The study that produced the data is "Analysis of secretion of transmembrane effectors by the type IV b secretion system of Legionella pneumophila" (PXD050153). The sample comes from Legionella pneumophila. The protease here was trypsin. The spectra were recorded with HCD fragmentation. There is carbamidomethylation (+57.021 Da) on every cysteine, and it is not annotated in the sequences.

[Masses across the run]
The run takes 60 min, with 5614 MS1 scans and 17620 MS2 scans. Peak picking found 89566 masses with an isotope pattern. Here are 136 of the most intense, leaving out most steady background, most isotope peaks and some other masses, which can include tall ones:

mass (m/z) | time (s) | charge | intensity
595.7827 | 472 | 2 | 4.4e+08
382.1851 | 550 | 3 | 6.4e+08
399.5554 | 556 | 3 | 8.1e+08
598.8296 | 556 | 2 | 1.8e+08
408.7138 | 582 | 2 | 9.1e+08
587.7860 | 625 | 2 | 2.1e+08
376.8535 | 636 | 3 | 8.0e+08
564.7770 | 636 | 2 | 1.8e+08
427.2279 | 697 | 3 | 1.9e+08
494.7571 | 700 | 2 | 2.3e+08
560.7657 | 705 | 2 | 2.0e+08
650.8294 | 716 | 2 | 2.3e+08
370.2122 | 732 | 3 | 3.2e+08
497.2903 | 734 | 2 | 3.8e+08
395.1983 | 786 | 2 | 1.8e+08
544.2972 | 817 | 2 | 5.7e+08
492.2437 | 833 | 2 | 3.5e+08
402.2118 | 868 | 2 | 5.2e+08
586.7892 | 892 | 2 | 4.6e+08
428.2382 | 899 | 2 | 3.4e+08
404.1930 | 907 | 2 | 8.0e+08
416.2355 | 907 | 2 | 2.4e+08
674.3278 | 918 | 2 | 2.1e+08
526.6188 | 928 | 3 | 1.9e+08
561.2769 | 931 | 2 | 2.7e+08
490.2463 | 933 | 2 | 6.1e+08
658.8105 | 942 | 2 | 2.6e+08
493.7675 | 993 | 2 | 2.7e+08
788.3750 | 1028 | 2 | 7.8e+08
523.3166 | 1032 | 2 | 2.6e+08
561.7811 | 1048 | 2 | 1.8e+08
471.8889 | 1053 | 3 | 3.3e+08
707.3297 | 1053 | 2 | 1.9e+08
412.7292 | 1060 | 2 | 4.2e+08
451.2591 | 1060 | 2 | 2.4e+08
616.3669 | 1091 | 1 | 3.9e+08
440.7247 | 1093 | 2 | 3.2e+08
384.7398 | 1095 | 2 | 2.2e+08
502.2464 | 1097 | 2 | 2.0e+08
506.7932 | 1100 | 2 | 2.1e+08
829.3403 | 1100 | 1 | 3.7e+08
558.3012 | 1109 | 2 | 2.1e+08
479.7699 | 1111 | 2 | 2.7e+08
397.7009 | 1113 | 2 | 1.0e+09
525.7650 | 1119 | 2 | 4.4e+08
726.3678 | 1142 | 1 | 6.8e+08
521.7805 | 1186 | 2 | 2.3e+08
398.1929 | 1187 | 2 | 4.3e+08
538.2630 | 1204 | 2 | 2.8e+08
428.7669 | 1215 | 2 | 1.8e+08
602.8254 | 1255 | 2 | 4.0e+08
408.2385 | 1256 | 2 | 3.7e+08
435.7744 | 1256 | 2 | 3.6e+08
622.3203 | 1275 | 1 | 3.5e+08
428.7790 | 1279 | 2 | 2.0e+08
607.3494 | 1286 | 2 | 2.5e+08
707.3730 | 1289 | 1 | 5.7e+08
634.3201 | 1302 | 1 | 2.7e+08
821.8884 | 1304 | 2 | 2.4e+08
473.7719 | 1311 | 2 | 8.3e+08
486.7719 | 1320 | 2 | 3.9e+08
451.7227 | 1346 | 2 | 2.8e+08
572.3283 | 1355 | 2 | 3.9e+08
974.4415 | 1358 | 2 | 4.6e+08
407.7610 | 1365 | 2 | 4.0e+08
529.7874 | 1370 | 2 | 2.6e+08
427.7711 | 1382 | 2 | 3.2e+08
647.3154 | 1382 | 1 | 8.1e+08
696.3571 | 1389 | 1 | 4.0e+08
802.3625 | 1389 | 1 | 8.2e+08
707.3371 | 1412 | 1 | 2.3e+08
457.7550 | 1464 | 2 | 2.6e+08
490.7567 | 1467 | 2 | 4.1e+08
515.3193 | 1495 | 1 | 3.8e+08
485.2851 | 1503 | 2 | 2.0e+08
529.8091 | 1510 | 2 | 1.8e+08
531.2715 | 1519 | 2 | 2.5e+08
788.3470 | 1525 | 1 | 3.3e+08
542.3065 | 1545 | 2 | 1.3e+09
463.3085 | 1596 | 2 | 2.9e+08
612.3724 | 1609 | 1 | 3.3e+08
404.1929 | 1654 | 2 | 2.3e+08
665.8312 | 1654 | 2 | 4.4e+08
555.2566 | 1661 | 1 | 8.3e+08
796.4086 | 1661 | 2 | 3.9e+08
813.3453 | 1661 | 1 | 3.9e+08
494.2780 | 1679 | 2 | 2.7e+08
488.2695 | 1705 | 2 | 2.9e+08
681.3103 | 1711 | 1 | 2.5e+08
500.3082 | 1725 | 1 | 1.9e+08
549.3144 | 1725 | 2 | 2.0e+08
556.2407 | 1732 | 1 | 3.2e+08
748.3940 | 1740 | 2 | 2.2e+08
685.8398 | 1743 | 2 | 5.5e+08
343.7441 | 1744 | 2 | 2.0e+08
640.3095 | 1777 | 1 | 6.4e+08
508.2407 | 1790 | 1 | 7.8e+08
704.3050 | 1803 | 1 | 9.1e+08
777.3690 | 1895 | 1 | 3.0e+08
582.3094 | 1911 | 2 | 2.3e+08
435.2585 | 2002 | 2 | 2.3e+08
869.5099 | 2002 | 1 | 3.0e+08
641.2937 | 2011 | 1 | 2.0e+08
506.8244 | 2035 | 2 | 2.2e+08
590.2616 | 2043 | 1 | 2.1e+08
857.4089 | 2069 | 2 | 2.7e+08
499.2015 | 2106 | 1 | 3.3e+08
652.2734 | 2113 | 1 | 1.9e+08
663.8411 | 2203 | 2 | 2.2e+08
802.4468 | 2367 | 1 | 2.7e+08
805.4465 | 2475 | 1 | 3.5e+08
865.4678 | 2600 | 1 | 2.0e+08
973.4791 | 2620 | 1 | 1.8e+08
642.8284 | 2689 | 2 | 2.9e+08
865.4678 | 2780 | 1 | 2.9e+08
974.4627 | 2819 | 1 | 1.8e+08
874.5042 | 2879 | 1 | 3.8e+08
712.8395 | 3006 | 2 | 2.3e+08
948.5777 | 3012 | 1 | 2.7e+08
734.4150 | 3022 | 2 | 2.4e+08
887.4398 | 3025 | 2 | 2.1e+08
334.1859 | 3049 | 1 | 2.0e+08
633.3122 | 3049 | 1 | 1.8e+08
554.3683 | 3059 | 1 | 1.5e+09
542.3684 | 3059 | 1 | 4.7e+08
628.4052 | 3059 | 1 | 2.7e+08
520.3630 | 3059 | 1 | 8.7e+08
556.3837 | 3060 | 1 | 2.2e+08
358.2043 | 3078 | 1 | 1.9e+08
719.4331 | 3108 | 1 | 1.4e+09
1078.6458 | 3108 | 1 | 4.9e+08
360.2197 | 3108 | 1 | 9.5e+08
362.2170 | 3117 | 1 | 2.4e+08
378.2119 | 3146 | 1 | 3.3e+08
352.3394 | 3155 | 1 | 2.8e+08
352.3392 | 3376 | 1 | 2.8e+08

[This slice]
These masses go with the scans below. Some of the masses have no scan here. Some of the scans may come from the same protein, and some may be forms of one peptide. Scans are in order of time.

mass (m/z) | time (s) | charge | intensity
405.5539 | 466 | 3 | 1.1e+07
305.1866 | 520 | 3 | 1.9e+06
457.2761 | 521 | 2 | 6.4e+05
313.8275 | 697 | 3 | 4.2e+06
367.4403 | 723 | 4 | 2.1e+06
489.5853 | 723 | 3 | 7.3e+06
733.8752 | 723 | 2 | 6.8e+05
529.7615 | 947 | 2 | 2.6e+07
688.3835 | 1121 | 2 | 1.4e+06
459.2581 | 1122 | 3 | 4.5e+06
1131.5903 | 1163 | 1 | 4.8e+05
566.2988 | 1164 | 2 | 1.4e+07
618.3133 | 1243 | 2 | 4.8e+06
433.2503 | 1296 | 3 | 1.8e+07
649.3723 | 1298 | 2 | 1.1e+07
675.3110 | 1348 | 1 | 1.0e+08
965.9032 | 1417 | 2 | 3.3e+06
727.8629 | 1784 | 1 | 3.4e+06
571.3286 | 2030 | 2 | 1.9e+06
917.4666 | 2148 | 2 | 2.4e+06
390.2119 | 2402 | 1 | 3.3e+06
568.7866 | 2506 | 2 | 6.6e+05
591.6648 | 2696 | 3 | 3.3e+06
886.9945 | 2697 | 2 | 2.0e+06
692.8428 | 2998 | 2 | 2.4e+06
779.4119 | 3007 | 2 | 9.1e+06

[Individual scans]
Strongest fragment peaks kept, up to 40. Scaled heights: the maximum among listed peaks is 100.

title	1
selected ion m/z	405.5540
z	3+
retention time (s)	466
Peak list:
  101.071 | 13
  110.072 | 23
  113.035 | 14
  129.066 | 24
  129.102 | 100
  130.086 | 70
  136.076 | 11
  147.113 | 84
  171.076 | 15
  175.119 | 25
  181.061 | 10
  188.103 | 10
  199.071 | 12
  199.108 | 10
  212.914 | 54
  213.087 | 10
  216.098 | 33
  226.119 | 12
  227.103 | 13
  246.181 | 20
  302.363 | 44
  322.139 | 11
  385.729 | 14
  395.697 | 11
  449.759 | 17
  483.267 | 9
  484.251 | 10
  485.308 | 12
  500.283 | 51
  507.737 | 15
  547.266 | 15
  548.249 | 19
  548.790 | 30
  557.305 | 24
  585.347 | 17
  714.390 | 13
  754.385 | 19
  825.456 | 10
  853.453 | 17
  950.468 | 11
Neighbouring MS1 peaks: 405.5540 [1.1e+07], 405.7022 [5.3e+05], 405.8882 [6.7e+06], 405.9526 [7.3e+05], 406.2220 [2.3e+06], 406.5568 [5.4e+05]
Ions assigned:
m/z 101.071: Imm-Q
m/z 129.102: y1-H2O
m/z 130.086: y1-NH3
m/z 147.113: y1
m/z 188.103: a2
m/z 199.071: b2-NH3
m/z 216.098: b2
m/z 246.181: y2
m/z 385.729: y7^2
m/z 449.759: y8^2
m/z 485.308: y5
m/z 500.283: y9^2
m/z 548.790: y10-NH3^2
m/z 557.305: y10^2
Rank 1: TNTQERPAAVK
Assignment confidence: confident, 99%
Protein: Uncharacterized protein (JBJ86_15540, A0AAN5T2N2)

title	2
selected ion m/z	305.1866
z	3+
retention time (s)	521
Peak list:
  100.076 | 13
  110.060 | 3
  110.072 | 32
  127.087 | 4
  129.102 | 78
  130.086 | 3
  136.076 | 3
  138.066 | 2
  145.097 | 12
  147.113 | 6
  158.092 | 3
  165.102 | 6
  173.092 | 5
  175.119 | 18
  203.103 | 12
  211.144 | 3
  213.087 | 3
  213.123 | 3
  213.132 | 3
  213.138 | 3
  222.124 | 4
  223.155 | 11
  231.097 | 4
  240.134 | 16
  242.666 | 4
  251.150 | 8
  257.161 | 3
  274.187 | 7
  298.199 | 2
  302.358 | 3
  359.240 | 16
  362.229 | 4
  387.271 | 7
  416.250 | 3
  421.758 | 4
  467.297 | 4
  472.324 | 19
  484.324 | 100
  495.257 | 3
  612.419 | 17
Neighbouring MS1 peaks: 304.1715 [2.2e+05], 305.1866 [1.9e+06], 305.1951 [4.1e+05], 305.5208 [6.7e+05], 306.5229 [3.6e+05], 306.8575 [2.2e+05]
Ions assigned:
m/z 145.097: a2
m/z 158.092: y1-NH3
m/z 173.092: b2
m/z 175.119: y1
m/z 203.103: internal-TE-CO
m/z 211.144: internal-PL
m/z 213.087: internal-TE-H2O
m/z 231.097: internal-TE
m/z 242.666: y4^2
m/z 257.161: y2-NH3
m/z 274.187: y2
m/z 298.199: y5-NH3^2
m/z 362.229: y6-H2O^2
m/z 387.271: y3
m/z 421.758: y7^2
m/z 467.297: y4-NH3
m/z 484.324: y4
m/z 612.419: y5
Rank 1: ATEKPLVR
Assignment confidence: confident, 99%
Protein: Methionine import ATP-binding protein MetN (metN, Q5ZUG5)

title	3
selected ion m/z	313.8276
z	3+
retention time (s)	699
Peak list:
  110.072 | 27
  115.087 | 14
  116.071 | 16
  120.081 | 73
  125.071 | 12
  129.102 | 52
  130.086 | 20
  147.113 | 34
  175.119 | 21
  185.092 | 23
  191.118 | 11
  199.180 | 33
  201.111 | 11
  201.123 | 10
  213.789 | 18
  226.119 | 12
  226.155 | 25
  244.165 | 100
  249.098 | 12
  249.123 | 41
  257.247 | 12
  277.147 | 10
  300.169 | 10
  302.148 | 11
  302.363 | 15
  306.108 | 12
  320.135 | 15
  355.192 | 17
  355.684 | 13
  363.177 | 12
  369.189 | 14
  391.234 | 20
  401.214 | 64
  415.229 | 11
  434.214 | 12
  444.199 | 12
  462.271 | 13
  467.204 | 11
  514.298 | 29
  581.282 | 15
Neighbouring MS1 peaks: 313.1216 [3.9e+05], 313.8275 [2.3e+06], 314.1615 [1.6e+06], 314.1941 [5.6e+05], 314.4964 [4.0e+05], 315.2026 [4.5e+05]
Ions assigned:
m/z 110.072: Imm-H
m/z 120.081: Imm-F
m/z 129.102: y1-H2O
m/z 130.086: y1-NH3
m/z 147.113: y1
m/z 185.092: a2
m/z 226.155: y2-H2O
m/z 244.165: y2
m/z 300.169: y5^2
m/z 355.684: y6-NH3^2
m/z 363.177: internal-PQH
m/z 391.234: y3
m/z 434.214: internal-PQHA
m/z 462.271: y4
m/z 581.282: internal-PQHAF
Rank 1: DPQHAFPK
Assignment confidence: confident, 99%
Protein: Amino acid permease (JBJ86_08930, A0AAN5PHU7)

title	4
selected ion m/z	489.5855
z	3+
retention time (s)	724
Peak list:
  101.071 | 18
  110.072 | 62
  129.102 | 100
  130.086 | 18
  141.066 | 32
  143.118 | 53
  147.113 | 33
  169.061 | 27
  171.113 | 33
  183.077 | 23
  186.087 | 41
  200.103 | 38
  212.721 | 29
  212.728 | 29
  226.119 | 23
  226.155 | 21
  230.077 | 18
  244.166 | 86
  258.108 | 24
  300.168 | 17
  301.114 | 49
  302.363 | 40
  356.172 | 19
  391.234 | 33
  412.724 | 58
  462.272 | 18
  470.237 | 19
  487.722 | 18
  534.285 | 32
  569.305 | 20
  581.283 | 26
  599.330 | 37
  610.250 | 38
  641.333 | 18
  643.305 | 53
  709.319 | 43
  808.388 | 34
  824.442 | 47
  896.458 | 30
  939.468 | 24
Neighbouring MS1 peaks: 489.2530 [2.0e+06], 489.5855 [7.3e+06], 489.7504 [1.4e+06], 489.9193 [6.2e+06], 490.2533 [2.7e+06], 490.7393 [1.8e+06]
Compared with scan 3, this peptide measures about 527.27 Da heavier. Recurring here: scan 3's y1, y2, y3, y4 and y5^2.
Ions assigned:
m/z 101.071: Imm-Q
m/z 110.072: Imm-H
m/z 129.102: y1-H2O
m/z 130.086: y1-NH3
m/z 147.113: y1
m/z 169.061: b2-NH3
m/z 186.087: b2
m/z 226.119: internal-PQ
m/z 226.155: y2-H2O
m/z 230.077: internal-ND
m/z 244.166: y2
m/z 300.168: y5^2
m/z 301.114: b3
m/z 356.172: internal-HAF
m/z 391.234: y3
m/z 412.724: y7^2
m/z 462.272: y4
m/z 470.237: y8^2
m/z 534.285: y9^2
m/z 581.283: internal-PQHAF
m/z 599.330: y5
m/z 641.333: y11^2
m/z 643.305: b6
m/z 824.442: y7
m/z 939.468: y8
Rank 1: ANDVKDPQHAFPK
Assignment confidence: confident, 99%
Protein: Amino acid permease (JBJ86_08930, A0AAN5PHU7)

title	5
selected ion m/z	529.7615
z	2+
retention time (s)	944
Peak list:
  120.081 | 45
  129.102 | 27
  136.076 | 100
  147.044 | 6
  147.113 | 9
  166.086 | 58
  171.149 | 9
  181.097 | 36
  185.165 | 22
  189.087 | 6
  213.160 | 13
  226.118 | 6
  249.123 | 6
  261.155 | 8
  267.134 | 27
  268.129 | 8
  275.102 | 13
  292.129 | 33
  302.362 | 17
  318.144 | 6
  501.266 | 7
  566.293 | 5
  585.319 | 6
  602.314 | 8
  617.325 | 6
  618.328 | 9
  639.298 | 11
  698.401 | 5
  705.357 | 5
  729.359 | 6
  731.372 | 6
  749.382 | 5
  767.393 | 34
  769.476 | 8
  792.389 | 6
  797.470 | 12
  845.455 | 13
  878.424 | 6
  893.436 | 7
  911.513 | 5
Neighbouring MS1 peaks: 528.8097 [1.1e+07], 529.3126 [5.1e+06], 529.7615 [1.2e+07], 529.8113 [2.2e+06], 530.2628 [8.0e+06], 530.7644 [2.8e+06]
Ions assigned: -
Rank 1: not identified

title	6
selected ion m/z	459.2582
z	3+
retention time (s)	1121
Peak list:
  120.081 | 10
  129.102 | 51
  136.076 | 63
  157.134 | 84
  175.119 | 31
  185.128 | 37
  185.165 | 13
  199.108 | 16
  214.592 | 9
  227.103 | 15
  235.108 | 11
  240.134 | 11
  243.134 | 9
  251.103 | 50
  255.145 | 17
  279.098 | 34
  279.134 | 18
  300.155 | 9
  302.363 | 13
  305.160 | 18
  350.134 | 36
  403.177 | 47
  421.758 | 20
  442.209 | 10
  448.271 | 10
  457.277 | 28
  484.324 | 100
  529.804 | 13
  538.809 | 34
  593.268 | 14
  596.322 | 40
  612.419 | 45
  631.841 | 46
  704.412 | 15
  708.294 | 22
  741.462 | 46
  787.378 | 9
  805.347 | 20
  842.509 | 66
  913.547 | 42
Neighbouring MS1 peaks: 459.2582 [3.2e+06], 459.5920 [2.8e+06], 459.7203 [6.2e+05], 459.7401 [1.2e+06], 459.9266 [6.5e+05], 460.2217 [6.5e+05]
Relative to scan 2, the neutral mass is about 462.21 Da heavier. Recurring here: scan 2's y1, y4, y5 and y7^2.
Ions assigned:
m/z 136.076: Imm-Y
m/z 157.134: a2
m/z 175.119: y1
m/z 185.128: b2
m/z 235.108: internal-YA
m/z 251.103: internal-DY-CO
m/z 279.098: internal-DY
m/z 300.155: b3
m/z 350.134: internal-ADY
m/z 421.758: y7^2
m/z 448.271: y8-H2O^2
m/z 457.277: y8^2
m/z 484.324: y4
m/z 529.804: y9-H2O^2
m/z 538.809: y9^2
m/z 596.322: y10^2
m/z 612.419: y5
m/z 631.841: y11^2
m/z 741.462: y6
m/z 842.509: y7
m/z 913.547: y8
Rank 1: LADYATEKPLVR
Assignment confidence: confident, 99%
Protein: Methionine import ATP-binding protein MetN (metN, Q5ZUG5)

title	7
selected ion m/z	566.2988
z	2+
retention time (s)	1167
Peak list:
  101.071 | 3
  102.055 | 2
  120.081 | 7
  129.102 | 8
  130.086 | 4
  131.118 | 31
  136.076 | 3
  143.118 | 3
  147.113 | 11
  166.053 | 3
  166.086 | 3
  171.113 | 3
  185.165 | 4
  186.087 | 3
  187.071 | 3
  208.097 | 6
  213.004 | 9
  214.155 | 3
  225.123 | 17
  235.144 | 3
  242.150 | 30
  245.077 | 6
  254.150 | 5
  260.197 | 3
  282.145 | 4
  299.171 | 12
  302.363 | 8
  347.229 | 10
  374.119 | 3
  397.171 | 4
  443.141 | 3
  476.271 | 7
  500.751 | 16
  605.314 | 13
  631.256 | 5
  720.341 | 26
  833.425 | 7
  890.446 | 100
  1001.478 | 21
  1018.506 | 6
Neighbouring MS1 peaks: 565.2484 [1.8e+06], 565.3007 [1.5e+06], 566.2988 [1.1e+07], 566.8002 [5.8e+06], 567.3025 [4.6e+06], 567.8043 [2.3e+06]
Ions assigned:
m/z 101.071: Imm-Q
m/z 102.055: Imm-E
m/z 129.102: y1-H2O
m/z 130.086: y1-NH3
m/z 143.118: internal-GI-CO
m/z 147.113: y1
m/z 171.113: internal-GI
m/z 186.087: internal-QG
m/z 214.155: a2
m/z 225.123: b2-NH3
m/z 242.150: b2
m/z 245.077: internal-DE
m/z 260.197: y2
m/z 282.145: b3-NH3
m/z 299.171: b3
m/z 347.229: y3
m/z 374.119: internal-DEE
m/z 476.271: y4
m/z 500.751: y9-H2O^2
m/z 605.314: y5
m/z 720.341: y6
m/z 833.425: y7
m/z 890.446: y8
m/z 1001.478: y9-NH3
m/z 1018.506: y9
Rank 1: IQGIDEESIK
Assignment confidence: confident, 99%
Protein: Methionine import ATP-binding protein MetN (metN, Q5ZUG5)

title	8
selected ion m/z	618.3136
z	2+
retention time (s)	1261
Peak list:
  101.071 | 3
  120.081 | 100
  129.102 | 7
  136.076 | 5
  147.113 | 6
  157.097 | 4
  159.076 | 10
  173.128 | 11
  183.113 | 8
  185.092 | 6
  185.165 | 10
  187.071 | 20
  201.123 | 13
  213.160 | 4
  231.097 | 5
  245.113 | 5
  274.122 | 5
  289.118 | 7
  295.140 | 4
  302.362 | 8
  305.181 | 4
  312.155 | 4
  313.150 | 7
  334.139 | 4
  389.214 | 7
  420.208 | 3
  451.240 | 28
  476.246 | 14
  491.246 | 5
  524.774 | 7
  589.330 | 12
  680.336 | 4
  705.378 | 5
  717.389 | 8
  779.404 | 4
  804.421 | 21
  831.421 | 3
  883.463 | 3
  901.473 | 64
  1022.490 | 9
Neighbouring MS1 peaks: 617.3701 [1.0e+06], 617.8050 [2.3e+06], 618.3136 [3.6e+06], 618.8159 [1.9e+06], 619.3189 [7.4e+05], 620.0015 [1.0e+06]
Ions assigned:
m/z 101.071: Imm-Q
m/z 120.081: Imm-F
m/z 129.102: y1-H2O
m/z 147.113: y1
m/z 157.097: internal-PS-CO
m/z 159.076: a2
m/z 173.128: internal-LS-CO
m/z 183.113: internal-LS-H2O
m/z 185.092: internal-PS
m/z 187.071: b2
m/z 201.123: internal-LS
m/z 295.140: internal-PSQ-H2O
m/z 313.150: internal-PSQ
m/z 334.139: b3
m/z 389.214: y4
m/z 451.240: y9^2
m/z 476.246: y5
m/z 524.774: y10^2
m/z 589.330: y6
m/z 717.389: y7
m/z 804.421: y8
m/z 883.463: y9-H2O
m/z 901.473: y9
Rank 1: DAFPSQLSGGQK at M+1
Assignment confidence: fairly confident, 90%
Protein: Methionine import ATP-binding protein MetN (metN, Q5ZUG5)

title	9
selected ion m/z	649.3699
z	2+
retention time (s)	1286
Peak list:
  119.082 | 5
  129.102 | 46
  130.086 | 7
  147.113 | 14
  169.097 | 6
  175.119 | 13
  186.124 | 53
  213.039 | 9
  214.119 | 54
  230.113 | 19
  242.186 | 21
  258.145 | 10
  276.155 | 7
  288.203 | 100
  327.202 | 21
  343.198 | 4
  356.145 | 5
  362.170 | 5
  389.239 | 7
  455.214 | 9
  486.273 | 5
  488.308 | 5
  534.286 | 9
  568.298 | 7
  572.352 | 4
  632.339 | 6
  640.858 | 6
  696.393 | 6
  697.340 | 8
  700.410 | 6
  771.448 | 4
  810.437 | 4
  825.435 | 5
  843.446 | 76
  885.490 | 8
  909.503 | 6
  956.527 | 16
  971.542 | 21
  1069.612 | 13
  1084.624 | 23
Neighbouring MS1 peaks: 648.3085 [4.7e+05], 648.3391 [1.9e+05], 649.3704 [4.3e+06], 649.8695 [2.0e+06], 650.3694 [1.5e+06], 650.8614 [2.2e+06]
Ions assigned:
m/z 129.102: y1-H2O
m/z 130.086: y1-NH3
m/z 147.113: y1
m/z 186.124: a2
m/z 214.119: b2
m/z 242.186: internal-LK
m/z 258.145: y2-H2O
m/z 276.155: y2
m/z 327.202: b3
m/z 356.145: internal-PEE
m/z 389.239: y3
m/z 455.214: internal-PEEV
m/z 486.273: y8^2
m/z 488.308: y4
m/z 568.298: internal-PEEVL
m/z 640.858: precursor-NH3^2
m/z 697.340: internal-PEEVLE
m/z 810.437: b7
m/z 825.435: y7-H2O
m/z 843.446: y7
m/z 909.503: b8
m/z 971.542: y8
m/z 1084.624: y9
Rank 1: NVLKPEEVLEK
Assignment confidence: confident, 99%
Protein: Uncharacterized protein (JBJ86_15540, A0AAN5T2N2)

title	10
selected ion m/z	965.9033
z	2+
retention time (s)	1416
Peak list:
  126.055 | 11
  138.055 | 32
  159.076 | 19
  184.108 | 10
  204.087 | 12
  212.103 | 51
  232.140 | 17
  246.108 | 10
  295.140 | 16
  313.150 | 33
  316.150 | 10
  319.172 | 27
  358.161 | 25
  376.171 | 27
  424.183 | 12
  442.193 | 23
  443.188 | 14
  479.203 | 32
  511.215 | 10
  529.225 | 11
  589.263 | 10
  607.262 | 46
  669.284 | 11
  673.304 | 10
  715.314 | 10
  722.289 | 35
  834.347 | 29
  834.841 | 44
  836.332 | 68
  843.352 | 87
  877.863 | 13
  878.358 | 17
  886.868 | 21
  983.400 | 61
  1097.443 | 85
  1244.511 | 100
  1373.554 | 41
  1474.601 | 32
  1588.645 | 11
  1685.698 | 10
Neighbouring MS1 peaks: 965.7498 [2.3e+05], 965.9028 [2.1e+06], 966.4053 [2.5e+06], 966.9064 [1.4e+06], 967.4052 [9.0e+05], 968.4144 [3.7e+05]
Ions assigned:
m/z 159.076: b2
m/z 184.108: internal-PN-CO
m/z 212.103: internal-PN
m/z 232.140: y2
m/z 246.108: b3
m/z 295.140: internal-PNT-H2O
m/z 313.150: internal-PNT
m/z 319.172: y3
m/z 442.193: internal-PNTE
m/z 479.203: y4
m/z 589.263: internal-PNTEF
m/z 607.262: y5
m/z 669.284: b7-H2O
m/z 722.289: y6
m/z 834.841: y14-NH3^2
m/z 836.332: y7
m/z 843.352: y14^2
m/z 877.863: y15-H2O^2
m/z 878.358: y15-NH3^2
m/z 886.868: y15^2
m/z 983.400: y8
m/z 1097.443: y9
m/z 1244.511: y10
m/z 1373.554: y11
m/z 1474.601: y12
m/z 1588.645: y13
m/z 1685.698: y14
Rank 1: SASPNTEFNFNDQCSGR
Assignment confidence: confident, 99%
Protein: Dot/Icm T4SS effector LegT (legT, A0AAN5PHD3)

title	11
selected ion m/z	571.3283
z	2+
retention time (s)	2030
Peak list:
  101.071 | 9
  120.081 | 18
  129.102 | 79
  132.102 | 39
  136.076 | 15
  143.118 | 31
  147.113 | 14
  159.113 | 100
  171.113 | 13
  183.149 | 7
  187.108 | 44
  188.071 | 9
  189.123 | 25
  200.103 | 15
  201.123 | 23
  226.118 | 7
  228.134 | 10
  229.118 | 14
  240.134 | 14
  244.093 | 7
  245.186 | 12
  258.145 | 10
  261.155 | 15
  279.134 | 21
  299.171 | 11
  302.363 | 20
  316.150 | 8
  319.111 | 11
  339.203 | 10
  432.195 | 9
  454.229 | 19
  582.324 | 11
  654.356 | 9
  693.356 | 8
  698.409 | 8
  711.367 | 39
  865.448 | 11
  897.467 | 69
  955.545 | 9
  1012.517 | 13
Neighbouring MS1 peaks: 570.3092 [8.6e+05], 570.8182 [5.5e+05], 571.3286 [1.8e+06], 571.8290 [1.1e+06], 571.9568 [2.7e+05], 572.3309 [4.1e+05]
Ions assigned:
m/z 101.071: Imm-Q
m/z 132.102: y1
m/z 159.113: a2
m/z 187.108: b2
m/z 245.186: y2
m/z 316.150: b3
m/z 339.203: internal-PIQ
m/z 454.229: internal-PIQD
m/z 698.409: y6
m/z 897.467: b8
m/z 955.545: y8
Rank 1: SVEKPIQDLL
Assignment confidence: confident, 99%
Protein: Uncharacterized protein (JBJ86_15540, A0AAN5T2N2)

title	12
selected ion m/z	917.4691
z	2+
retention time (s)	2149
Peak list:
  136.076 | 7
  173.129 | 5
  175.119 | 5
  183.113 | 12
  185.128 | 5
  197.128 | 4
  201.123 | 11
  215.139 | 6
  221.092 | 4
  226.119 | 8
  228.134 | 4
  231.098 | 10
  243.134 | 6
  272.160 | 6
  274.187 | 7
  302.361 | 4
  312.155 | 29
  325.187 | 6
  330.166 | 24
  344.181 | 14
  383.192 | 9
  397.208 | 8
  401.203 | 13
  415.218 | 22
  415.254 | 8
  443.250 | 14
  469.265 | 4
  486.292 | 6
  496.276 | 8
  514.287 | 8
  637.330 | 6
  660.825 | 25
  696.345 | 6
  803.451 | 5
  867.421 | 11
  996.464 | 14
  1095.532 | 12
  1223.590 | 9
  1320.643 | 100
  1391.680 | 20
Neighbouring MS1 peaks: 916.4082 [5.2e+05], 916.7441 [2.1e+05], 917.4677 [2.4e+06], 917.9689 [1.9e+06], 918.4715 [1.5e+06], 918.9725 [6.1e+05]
Ions assigned:
m/z 173.129: a2
m/z 175.119: y1
m/z 183.113: b2-H2O
m/z 185.128: internal-IA
m/z 201.123: b2
m/z 215.139: internal-EI-CO
m/z 226.119: internal-APG
m/z 228.134: internal-GAV
m/z 231.098: internal-TE
m/z 243.134: internal-EI
m/z 274.187: y2
m/z 312.155: b3-H2O
m/z 325.187: internal-PGAV
m/z 330.166: b3
m/z 344.181: internal-TEI
m/z 401.203: internal-AVET
m/z 415.218: internal-TEIA
m/z 415.254: a4
m/z 443.250: b4
m/z 486.292: a5
m/z 496.276: b5-H2O
m/z 514.287: b5
m/z 637.330: y5
m/z 660.825: y12^2
m/z 696.345: y13^2
m/z 867.421: y7
m/z 996.464: y8
m/z 1095.532: y9
m/z 1223.590: y11
m/z 1320.643: y12
m/z 1391.680: y13
Rank 1: VTEIAPGAVETEFSEVR
Assignment confidence: confident, 99%
Protein: SDR family NAD(P)-dependent oxidoreductase (JBK99_11760, A0A4T1F7Q0)

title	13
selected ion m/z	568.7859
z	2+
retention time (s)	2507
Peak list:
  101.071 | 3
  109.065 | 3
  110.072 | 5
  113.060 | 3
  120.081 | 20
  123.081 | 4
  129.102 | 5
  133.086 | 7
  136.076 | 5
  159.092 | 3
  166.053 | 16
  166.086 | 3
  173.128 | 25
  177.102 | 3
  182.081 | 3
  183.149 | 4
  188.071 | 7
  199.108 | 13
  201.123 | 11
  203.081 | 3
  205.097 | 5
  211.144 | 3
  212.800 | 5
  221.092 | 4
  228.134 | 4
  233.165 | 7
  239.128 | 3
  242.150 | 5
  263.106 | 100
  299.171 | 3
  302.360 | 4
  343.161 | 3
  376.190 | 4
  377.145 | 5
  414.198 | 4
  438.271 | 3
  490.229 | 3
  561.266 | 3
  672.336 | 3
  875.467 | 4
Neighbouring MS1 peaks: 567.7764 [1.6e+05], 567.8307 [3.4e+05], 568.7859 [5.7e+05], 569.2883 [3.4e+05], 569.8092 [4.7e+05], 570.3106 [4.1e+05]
Ions assigned:
m/z 120.081: Imm-F
m/z 166.053: y1
m/z 173.128: a2
m/z 183.149: internal-LP-CO
m/z 199.108: y2-CH4SO
m/z 201.123: b2
m/z 211.144: internal-LP
m/z 228.134: internal-NI
m/z 263.106: y2
m/z 299.171: internal-NIA
m/z 343.161: internal-DNI
m/z 376.190: y3
m/z 377.145: internal-FDN
m/z 414.198: internal-DNIA
m/z 490.229: internal-FDNI
m/z 672.336: b6-H2O
Rank 1: TVFDNIALPM[+15.9949]
Assignment confidence: tentative, 40%
Lower-ranked matches: none of these (tentative, 60%)
Protein: Methionine import ATP-binding protein MetN (metN, Q5ZUG5), if the peptide is right

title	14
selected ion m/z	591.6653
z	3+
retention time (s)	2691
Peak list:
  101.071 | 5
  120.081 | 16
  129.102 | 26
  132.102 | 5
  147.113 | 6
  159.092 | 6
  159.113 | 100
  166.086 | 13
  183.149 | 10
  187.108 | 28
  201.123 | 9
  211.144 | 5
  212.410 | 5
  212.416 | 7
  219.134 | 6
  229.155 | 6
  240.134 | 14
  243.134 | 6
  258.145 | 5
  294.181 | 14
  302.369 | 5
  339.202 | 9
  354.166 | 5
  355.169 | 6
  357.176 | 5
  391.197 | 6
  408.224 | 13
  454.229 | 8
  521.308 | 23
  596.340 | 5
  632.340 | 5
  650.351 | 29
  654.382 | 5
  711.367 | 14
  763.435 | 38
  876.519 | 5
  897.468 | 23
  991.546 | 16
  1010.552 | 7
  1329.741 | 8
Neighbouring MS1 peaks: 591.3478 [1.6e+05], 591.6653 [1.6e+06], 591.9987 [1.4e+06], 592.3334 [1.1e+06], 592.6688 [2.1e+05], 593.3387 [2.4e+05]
Compared with scan 11, the neutral mass is about 631.33 Da heavier. Recurring here: scan 11's b2 and b8. Moved by the same mass: that scan's y1 to 763.435 (y6 here), y2 to 876.519 (y7 here), y6 to 1329.741 (y11 here).
Ions assigned:
m/z 101.071: Imm-Q
m/z 120.081: Imm-F
m/z 129.102: y1-H2O
m/z 147.113: y1
m/z 159.113: a2
m/z 183.149: internal-PI-CO
m/z 187.108: b2
m/z 211.144: internal-PI
m/z 240.134: internal-EK-H2O
m/z 243.134: internal-LE
m/z 258.145: internal-EK
m/z 294.181: y2
m/z 339.202: internal-PIQ
m/z 357.176: internal-IQD
m/z 391.197: y3-NH3
m/z 408.224: y3
m/z 454.229: internal-PIQD
m/z 521.308: y4
m/z 632.340: y5-H2O
m/z 650.351: y5
m/z 654.382: b6
m/z 763.435: y6
m/z 876.519: y7
m/z 897.468: b8
m/z 991.546: y8
m/z 1010.552: b9
m/z 1329.741: y11
Rank 1: SVEKPIQDLLELNFK
Assignment confidence: confident, 99%
Protein: Uncharacterized protein (JBJ86_15540, A0AAN5T2N2)

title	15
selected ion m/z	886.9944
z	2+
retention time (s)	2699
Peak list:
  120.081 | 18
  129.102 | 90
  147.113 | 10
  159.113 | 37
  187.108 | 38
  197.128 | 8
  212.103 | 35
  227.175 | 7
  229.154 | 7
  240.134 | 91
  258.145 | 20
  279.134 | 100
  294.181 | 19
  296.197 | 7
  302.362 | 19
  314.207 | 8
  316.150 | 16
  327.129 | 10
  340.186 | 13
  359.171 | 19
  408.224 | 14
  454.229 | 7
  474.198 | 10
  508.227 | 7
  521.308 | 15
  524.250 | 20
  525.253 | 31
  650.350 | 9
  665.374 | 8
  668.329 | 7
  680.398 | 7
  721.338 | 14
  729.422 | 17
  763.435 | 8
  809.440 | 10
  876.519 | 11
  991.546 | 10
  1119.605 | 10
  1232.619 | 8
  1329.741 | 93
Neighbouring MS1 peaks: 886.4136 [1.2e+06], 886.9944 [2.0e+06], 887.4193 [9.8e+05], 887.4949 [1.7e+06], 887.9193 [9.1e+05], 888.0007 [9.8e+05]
Same neutral mass as scan 14, at another charge and at about the same time. The peaks in common include scan 14's y2, y3, y4, y5, y6, y7, y8 and y11.
Ions assigned:
m/z 120.081: Imm-F
m/z 129.102: y1-H2O
m/z 147.113: y1
m/z 159.113: a2
m/z 187.108: b2
m/z 294.181: y2
m/z 316.150: b3
m/z 408.224: y3
m/z 454.229: internal-PIQD
m/z 521.308: y4
m/z 650.350: y5
m/z 665.374: y11^2
m/z 680.398: internal-PIQDLL
m/z 729.422: y12^2
m/z 763.435: y6
m/z 876.519: y7
m/z 991.546: y8
m/z 1119.605: y9
m/z 1329.741: y11
Rank 1: SVEKPIQDLLELNFK
Assignment confidence: confident, 99%
Protein: Uncharacterized protein (JBJ86_15540, A0AAN5T2N2)

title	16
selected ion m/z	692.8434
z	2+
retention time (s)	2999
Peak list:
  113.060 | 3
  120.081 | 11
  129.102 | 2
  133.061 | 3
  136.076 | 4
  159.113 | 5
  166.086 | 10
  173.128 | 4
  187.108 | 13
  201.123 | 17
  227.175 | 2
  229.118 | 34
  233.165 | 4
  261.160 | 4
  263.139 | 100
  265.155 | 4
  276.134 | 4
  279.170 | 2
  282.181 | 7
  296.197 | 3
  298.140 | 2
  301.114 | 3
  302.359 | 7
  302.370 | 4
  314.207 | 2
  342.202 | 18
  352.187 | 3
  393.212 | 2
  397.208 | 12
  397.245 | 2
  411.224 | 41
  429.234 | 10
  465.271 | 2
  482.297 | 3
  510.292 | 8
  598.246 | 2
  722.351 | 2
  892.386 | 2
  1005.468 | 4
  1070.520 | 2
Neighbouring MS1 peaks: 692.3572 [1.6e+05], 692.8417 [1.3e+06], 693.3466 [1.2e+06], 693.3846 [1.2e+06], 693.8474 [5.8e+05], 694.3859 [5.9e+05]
Ions assigned:
m/z 120.081: Imm-F
m/z 166.086: y1
m/z 233.165: a2
m/z 261.160: b2
m/z 263.139: y2
m/z 722.351: b6
m/z 1005.468: b9-H2O
Rank 1: LFFQGEEATVPF
Assignment confidence: leaning, 75%
Lower-ranked matches: none of these (doubtful, 25%)
Protein: Methionine import ATP-binding protein MetN (metN, Q5ZUG5), if the peptide is right

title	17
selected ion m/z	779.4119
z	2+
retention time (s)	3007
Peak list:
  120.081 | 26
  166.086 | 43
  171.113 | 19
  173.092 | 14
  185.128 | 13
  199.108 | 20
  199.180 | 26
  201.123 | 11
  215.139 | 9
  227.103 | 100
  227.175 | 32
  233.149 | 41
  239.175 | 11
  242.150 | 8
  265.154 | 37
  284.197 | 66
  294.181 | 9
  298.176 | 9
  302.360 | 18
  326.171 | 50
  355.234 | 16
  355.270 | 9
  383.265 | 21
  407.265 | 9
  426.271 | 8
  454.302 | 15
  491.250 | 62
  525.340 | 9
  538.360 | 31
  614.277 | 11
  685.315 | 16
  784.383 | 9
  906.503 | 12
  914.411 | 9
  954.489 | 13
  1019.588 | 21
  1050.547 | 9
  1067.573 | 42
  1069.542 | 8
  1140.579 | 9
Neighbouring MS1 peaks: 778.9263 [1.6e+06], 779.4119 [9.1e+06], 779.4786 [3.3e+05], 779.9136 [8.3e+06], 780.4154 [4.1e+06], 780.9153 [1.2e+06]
Ions assigned:
m/z 120.081: Imm-F
m/z 166.086: y1
m/z 171.113: b2
m/z 199.108: internal-PE-CO
m/z 199.180: internal-LL-CO
m/z 227.103: internal-PE
m/z 227.175: internal-LL
m/z 242.150: internal-VAA
m/z 265.154: y2
m/z 284.197: b3
m/z 326.171: internal-PEV
m/z 355.234: internal-LVAA
m/z 355.270: a4
m/z 383.265: b4
m/z 454.302: b5
m/z 491.250: y4
m/z 525.340: b6
m/z 954.489: b10
m/z 1050.547: b11-NH3
m/z 1067.573: b11
Rank 1: GLLVAAEEGNLPEVF
Assignment confidence: confident, 99%
Protein: Amino acid permease (JBJ86_08930, A0AAN5PHU7)

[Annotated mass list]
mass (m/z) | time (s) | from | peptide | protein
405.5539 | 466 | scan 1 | TNTQERPAAVK | Uncharacterized protein (A0AAN5T2N2)
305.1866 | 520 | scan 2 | ATEKPLVR | metN
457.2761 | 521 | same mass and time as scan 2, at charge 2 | ATEKPLVR | metN
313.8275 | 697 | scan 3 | DPQHAFPK | Amino acid permease (A0AAN5PHU7)
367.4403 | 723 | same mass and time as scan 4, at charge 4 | ANDVKDPQHAFPK | Amino acid permease (A0AAN5PHU7)
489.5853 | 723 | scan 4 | ANDVKDPQHAFPK | Amino acid permease (A0AAN5PHU7)
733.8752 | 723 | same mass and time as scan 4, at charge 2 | ANDVKDPQHAFPK | Amino acid permease (A0AAN5PHU7)
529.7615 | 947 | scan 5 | unlabelled | -
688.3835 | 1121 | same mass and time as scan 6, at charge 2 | LADYATEKPLVR | metN
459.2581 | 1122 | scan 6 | LADYATEKPLVR | metN
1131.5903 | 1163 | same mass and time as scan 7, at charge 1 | IQGIDEESIK | metN
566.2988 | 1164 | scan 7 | IQGIDEESIK | metN
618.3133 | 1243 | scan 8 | DAFPSQLSGGQK at M+1 | metN
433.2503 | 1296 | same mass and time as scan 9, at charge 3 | NVLKPEEVLEK | Uncharacterized protein (A0AAN5T2N2)
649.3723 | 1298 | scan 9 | NVLKPEEVLEK | Uncharacterized protein (A0AAN5T2N2)
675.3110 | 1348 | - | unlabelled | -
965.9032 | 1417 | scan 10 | SASPNTEFNFNDQCSGR | legT
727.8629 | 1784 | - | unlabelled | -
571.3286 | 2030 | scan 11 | SVEKPIQDLL | Uncharacterized protein (A0AAN5T2N2)
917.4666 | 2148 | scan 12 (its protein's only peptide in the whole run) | VTEIAPGAVETEFSEVR | SDR family NAD(P)-dependent oxidoreductase (A0A4T1F7Q0) (rests on one peptide)
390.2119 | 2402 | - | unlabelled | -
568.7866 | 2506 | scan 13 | TVFDNIALPM[+15.9949] (only a guess) | metN, if the peptide is right
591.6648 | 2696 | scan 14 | SVEKPIQDLLELNFK | Uncharacterized protein (A0AAN5T2N2)
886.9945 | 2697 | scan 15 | SVEKPIQDLLELNFK | Uncharacterized protein (A0AAN5T2N2)
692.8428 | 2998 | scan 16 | LFFQGEEATVPF (uncertain) | metN, if the peptide is right
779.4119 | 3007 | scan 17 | GLLVAAEEGNLPEVF | Amino acid permease (A0AAN5PHU7)

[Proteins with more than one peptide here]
- Scans 1, 9, 11, 14 and 15: 4 peptides of Uncharacterized protein (JBJ86_15540, A0AAN5T2N2). These scans cover residues 24-38, 53-63 and 163-173 of its 220 residues.
- Scans 2, 6, 7 and 8: 4 peptides of Methionine import ATP-binding protein MetN (metN, Q5ZUG5). These scans cover residues 105-114, 131-142 and 252-263 of its 341 residues. Scans 13 and 16 may belong here too.
- Scans 3, 4 and 17: 3 peptides of Amino acid permease (JBJ86_08930, A0AAN5PHU7). These scans cover residues 217-229 and 306-320 of its 467 residues.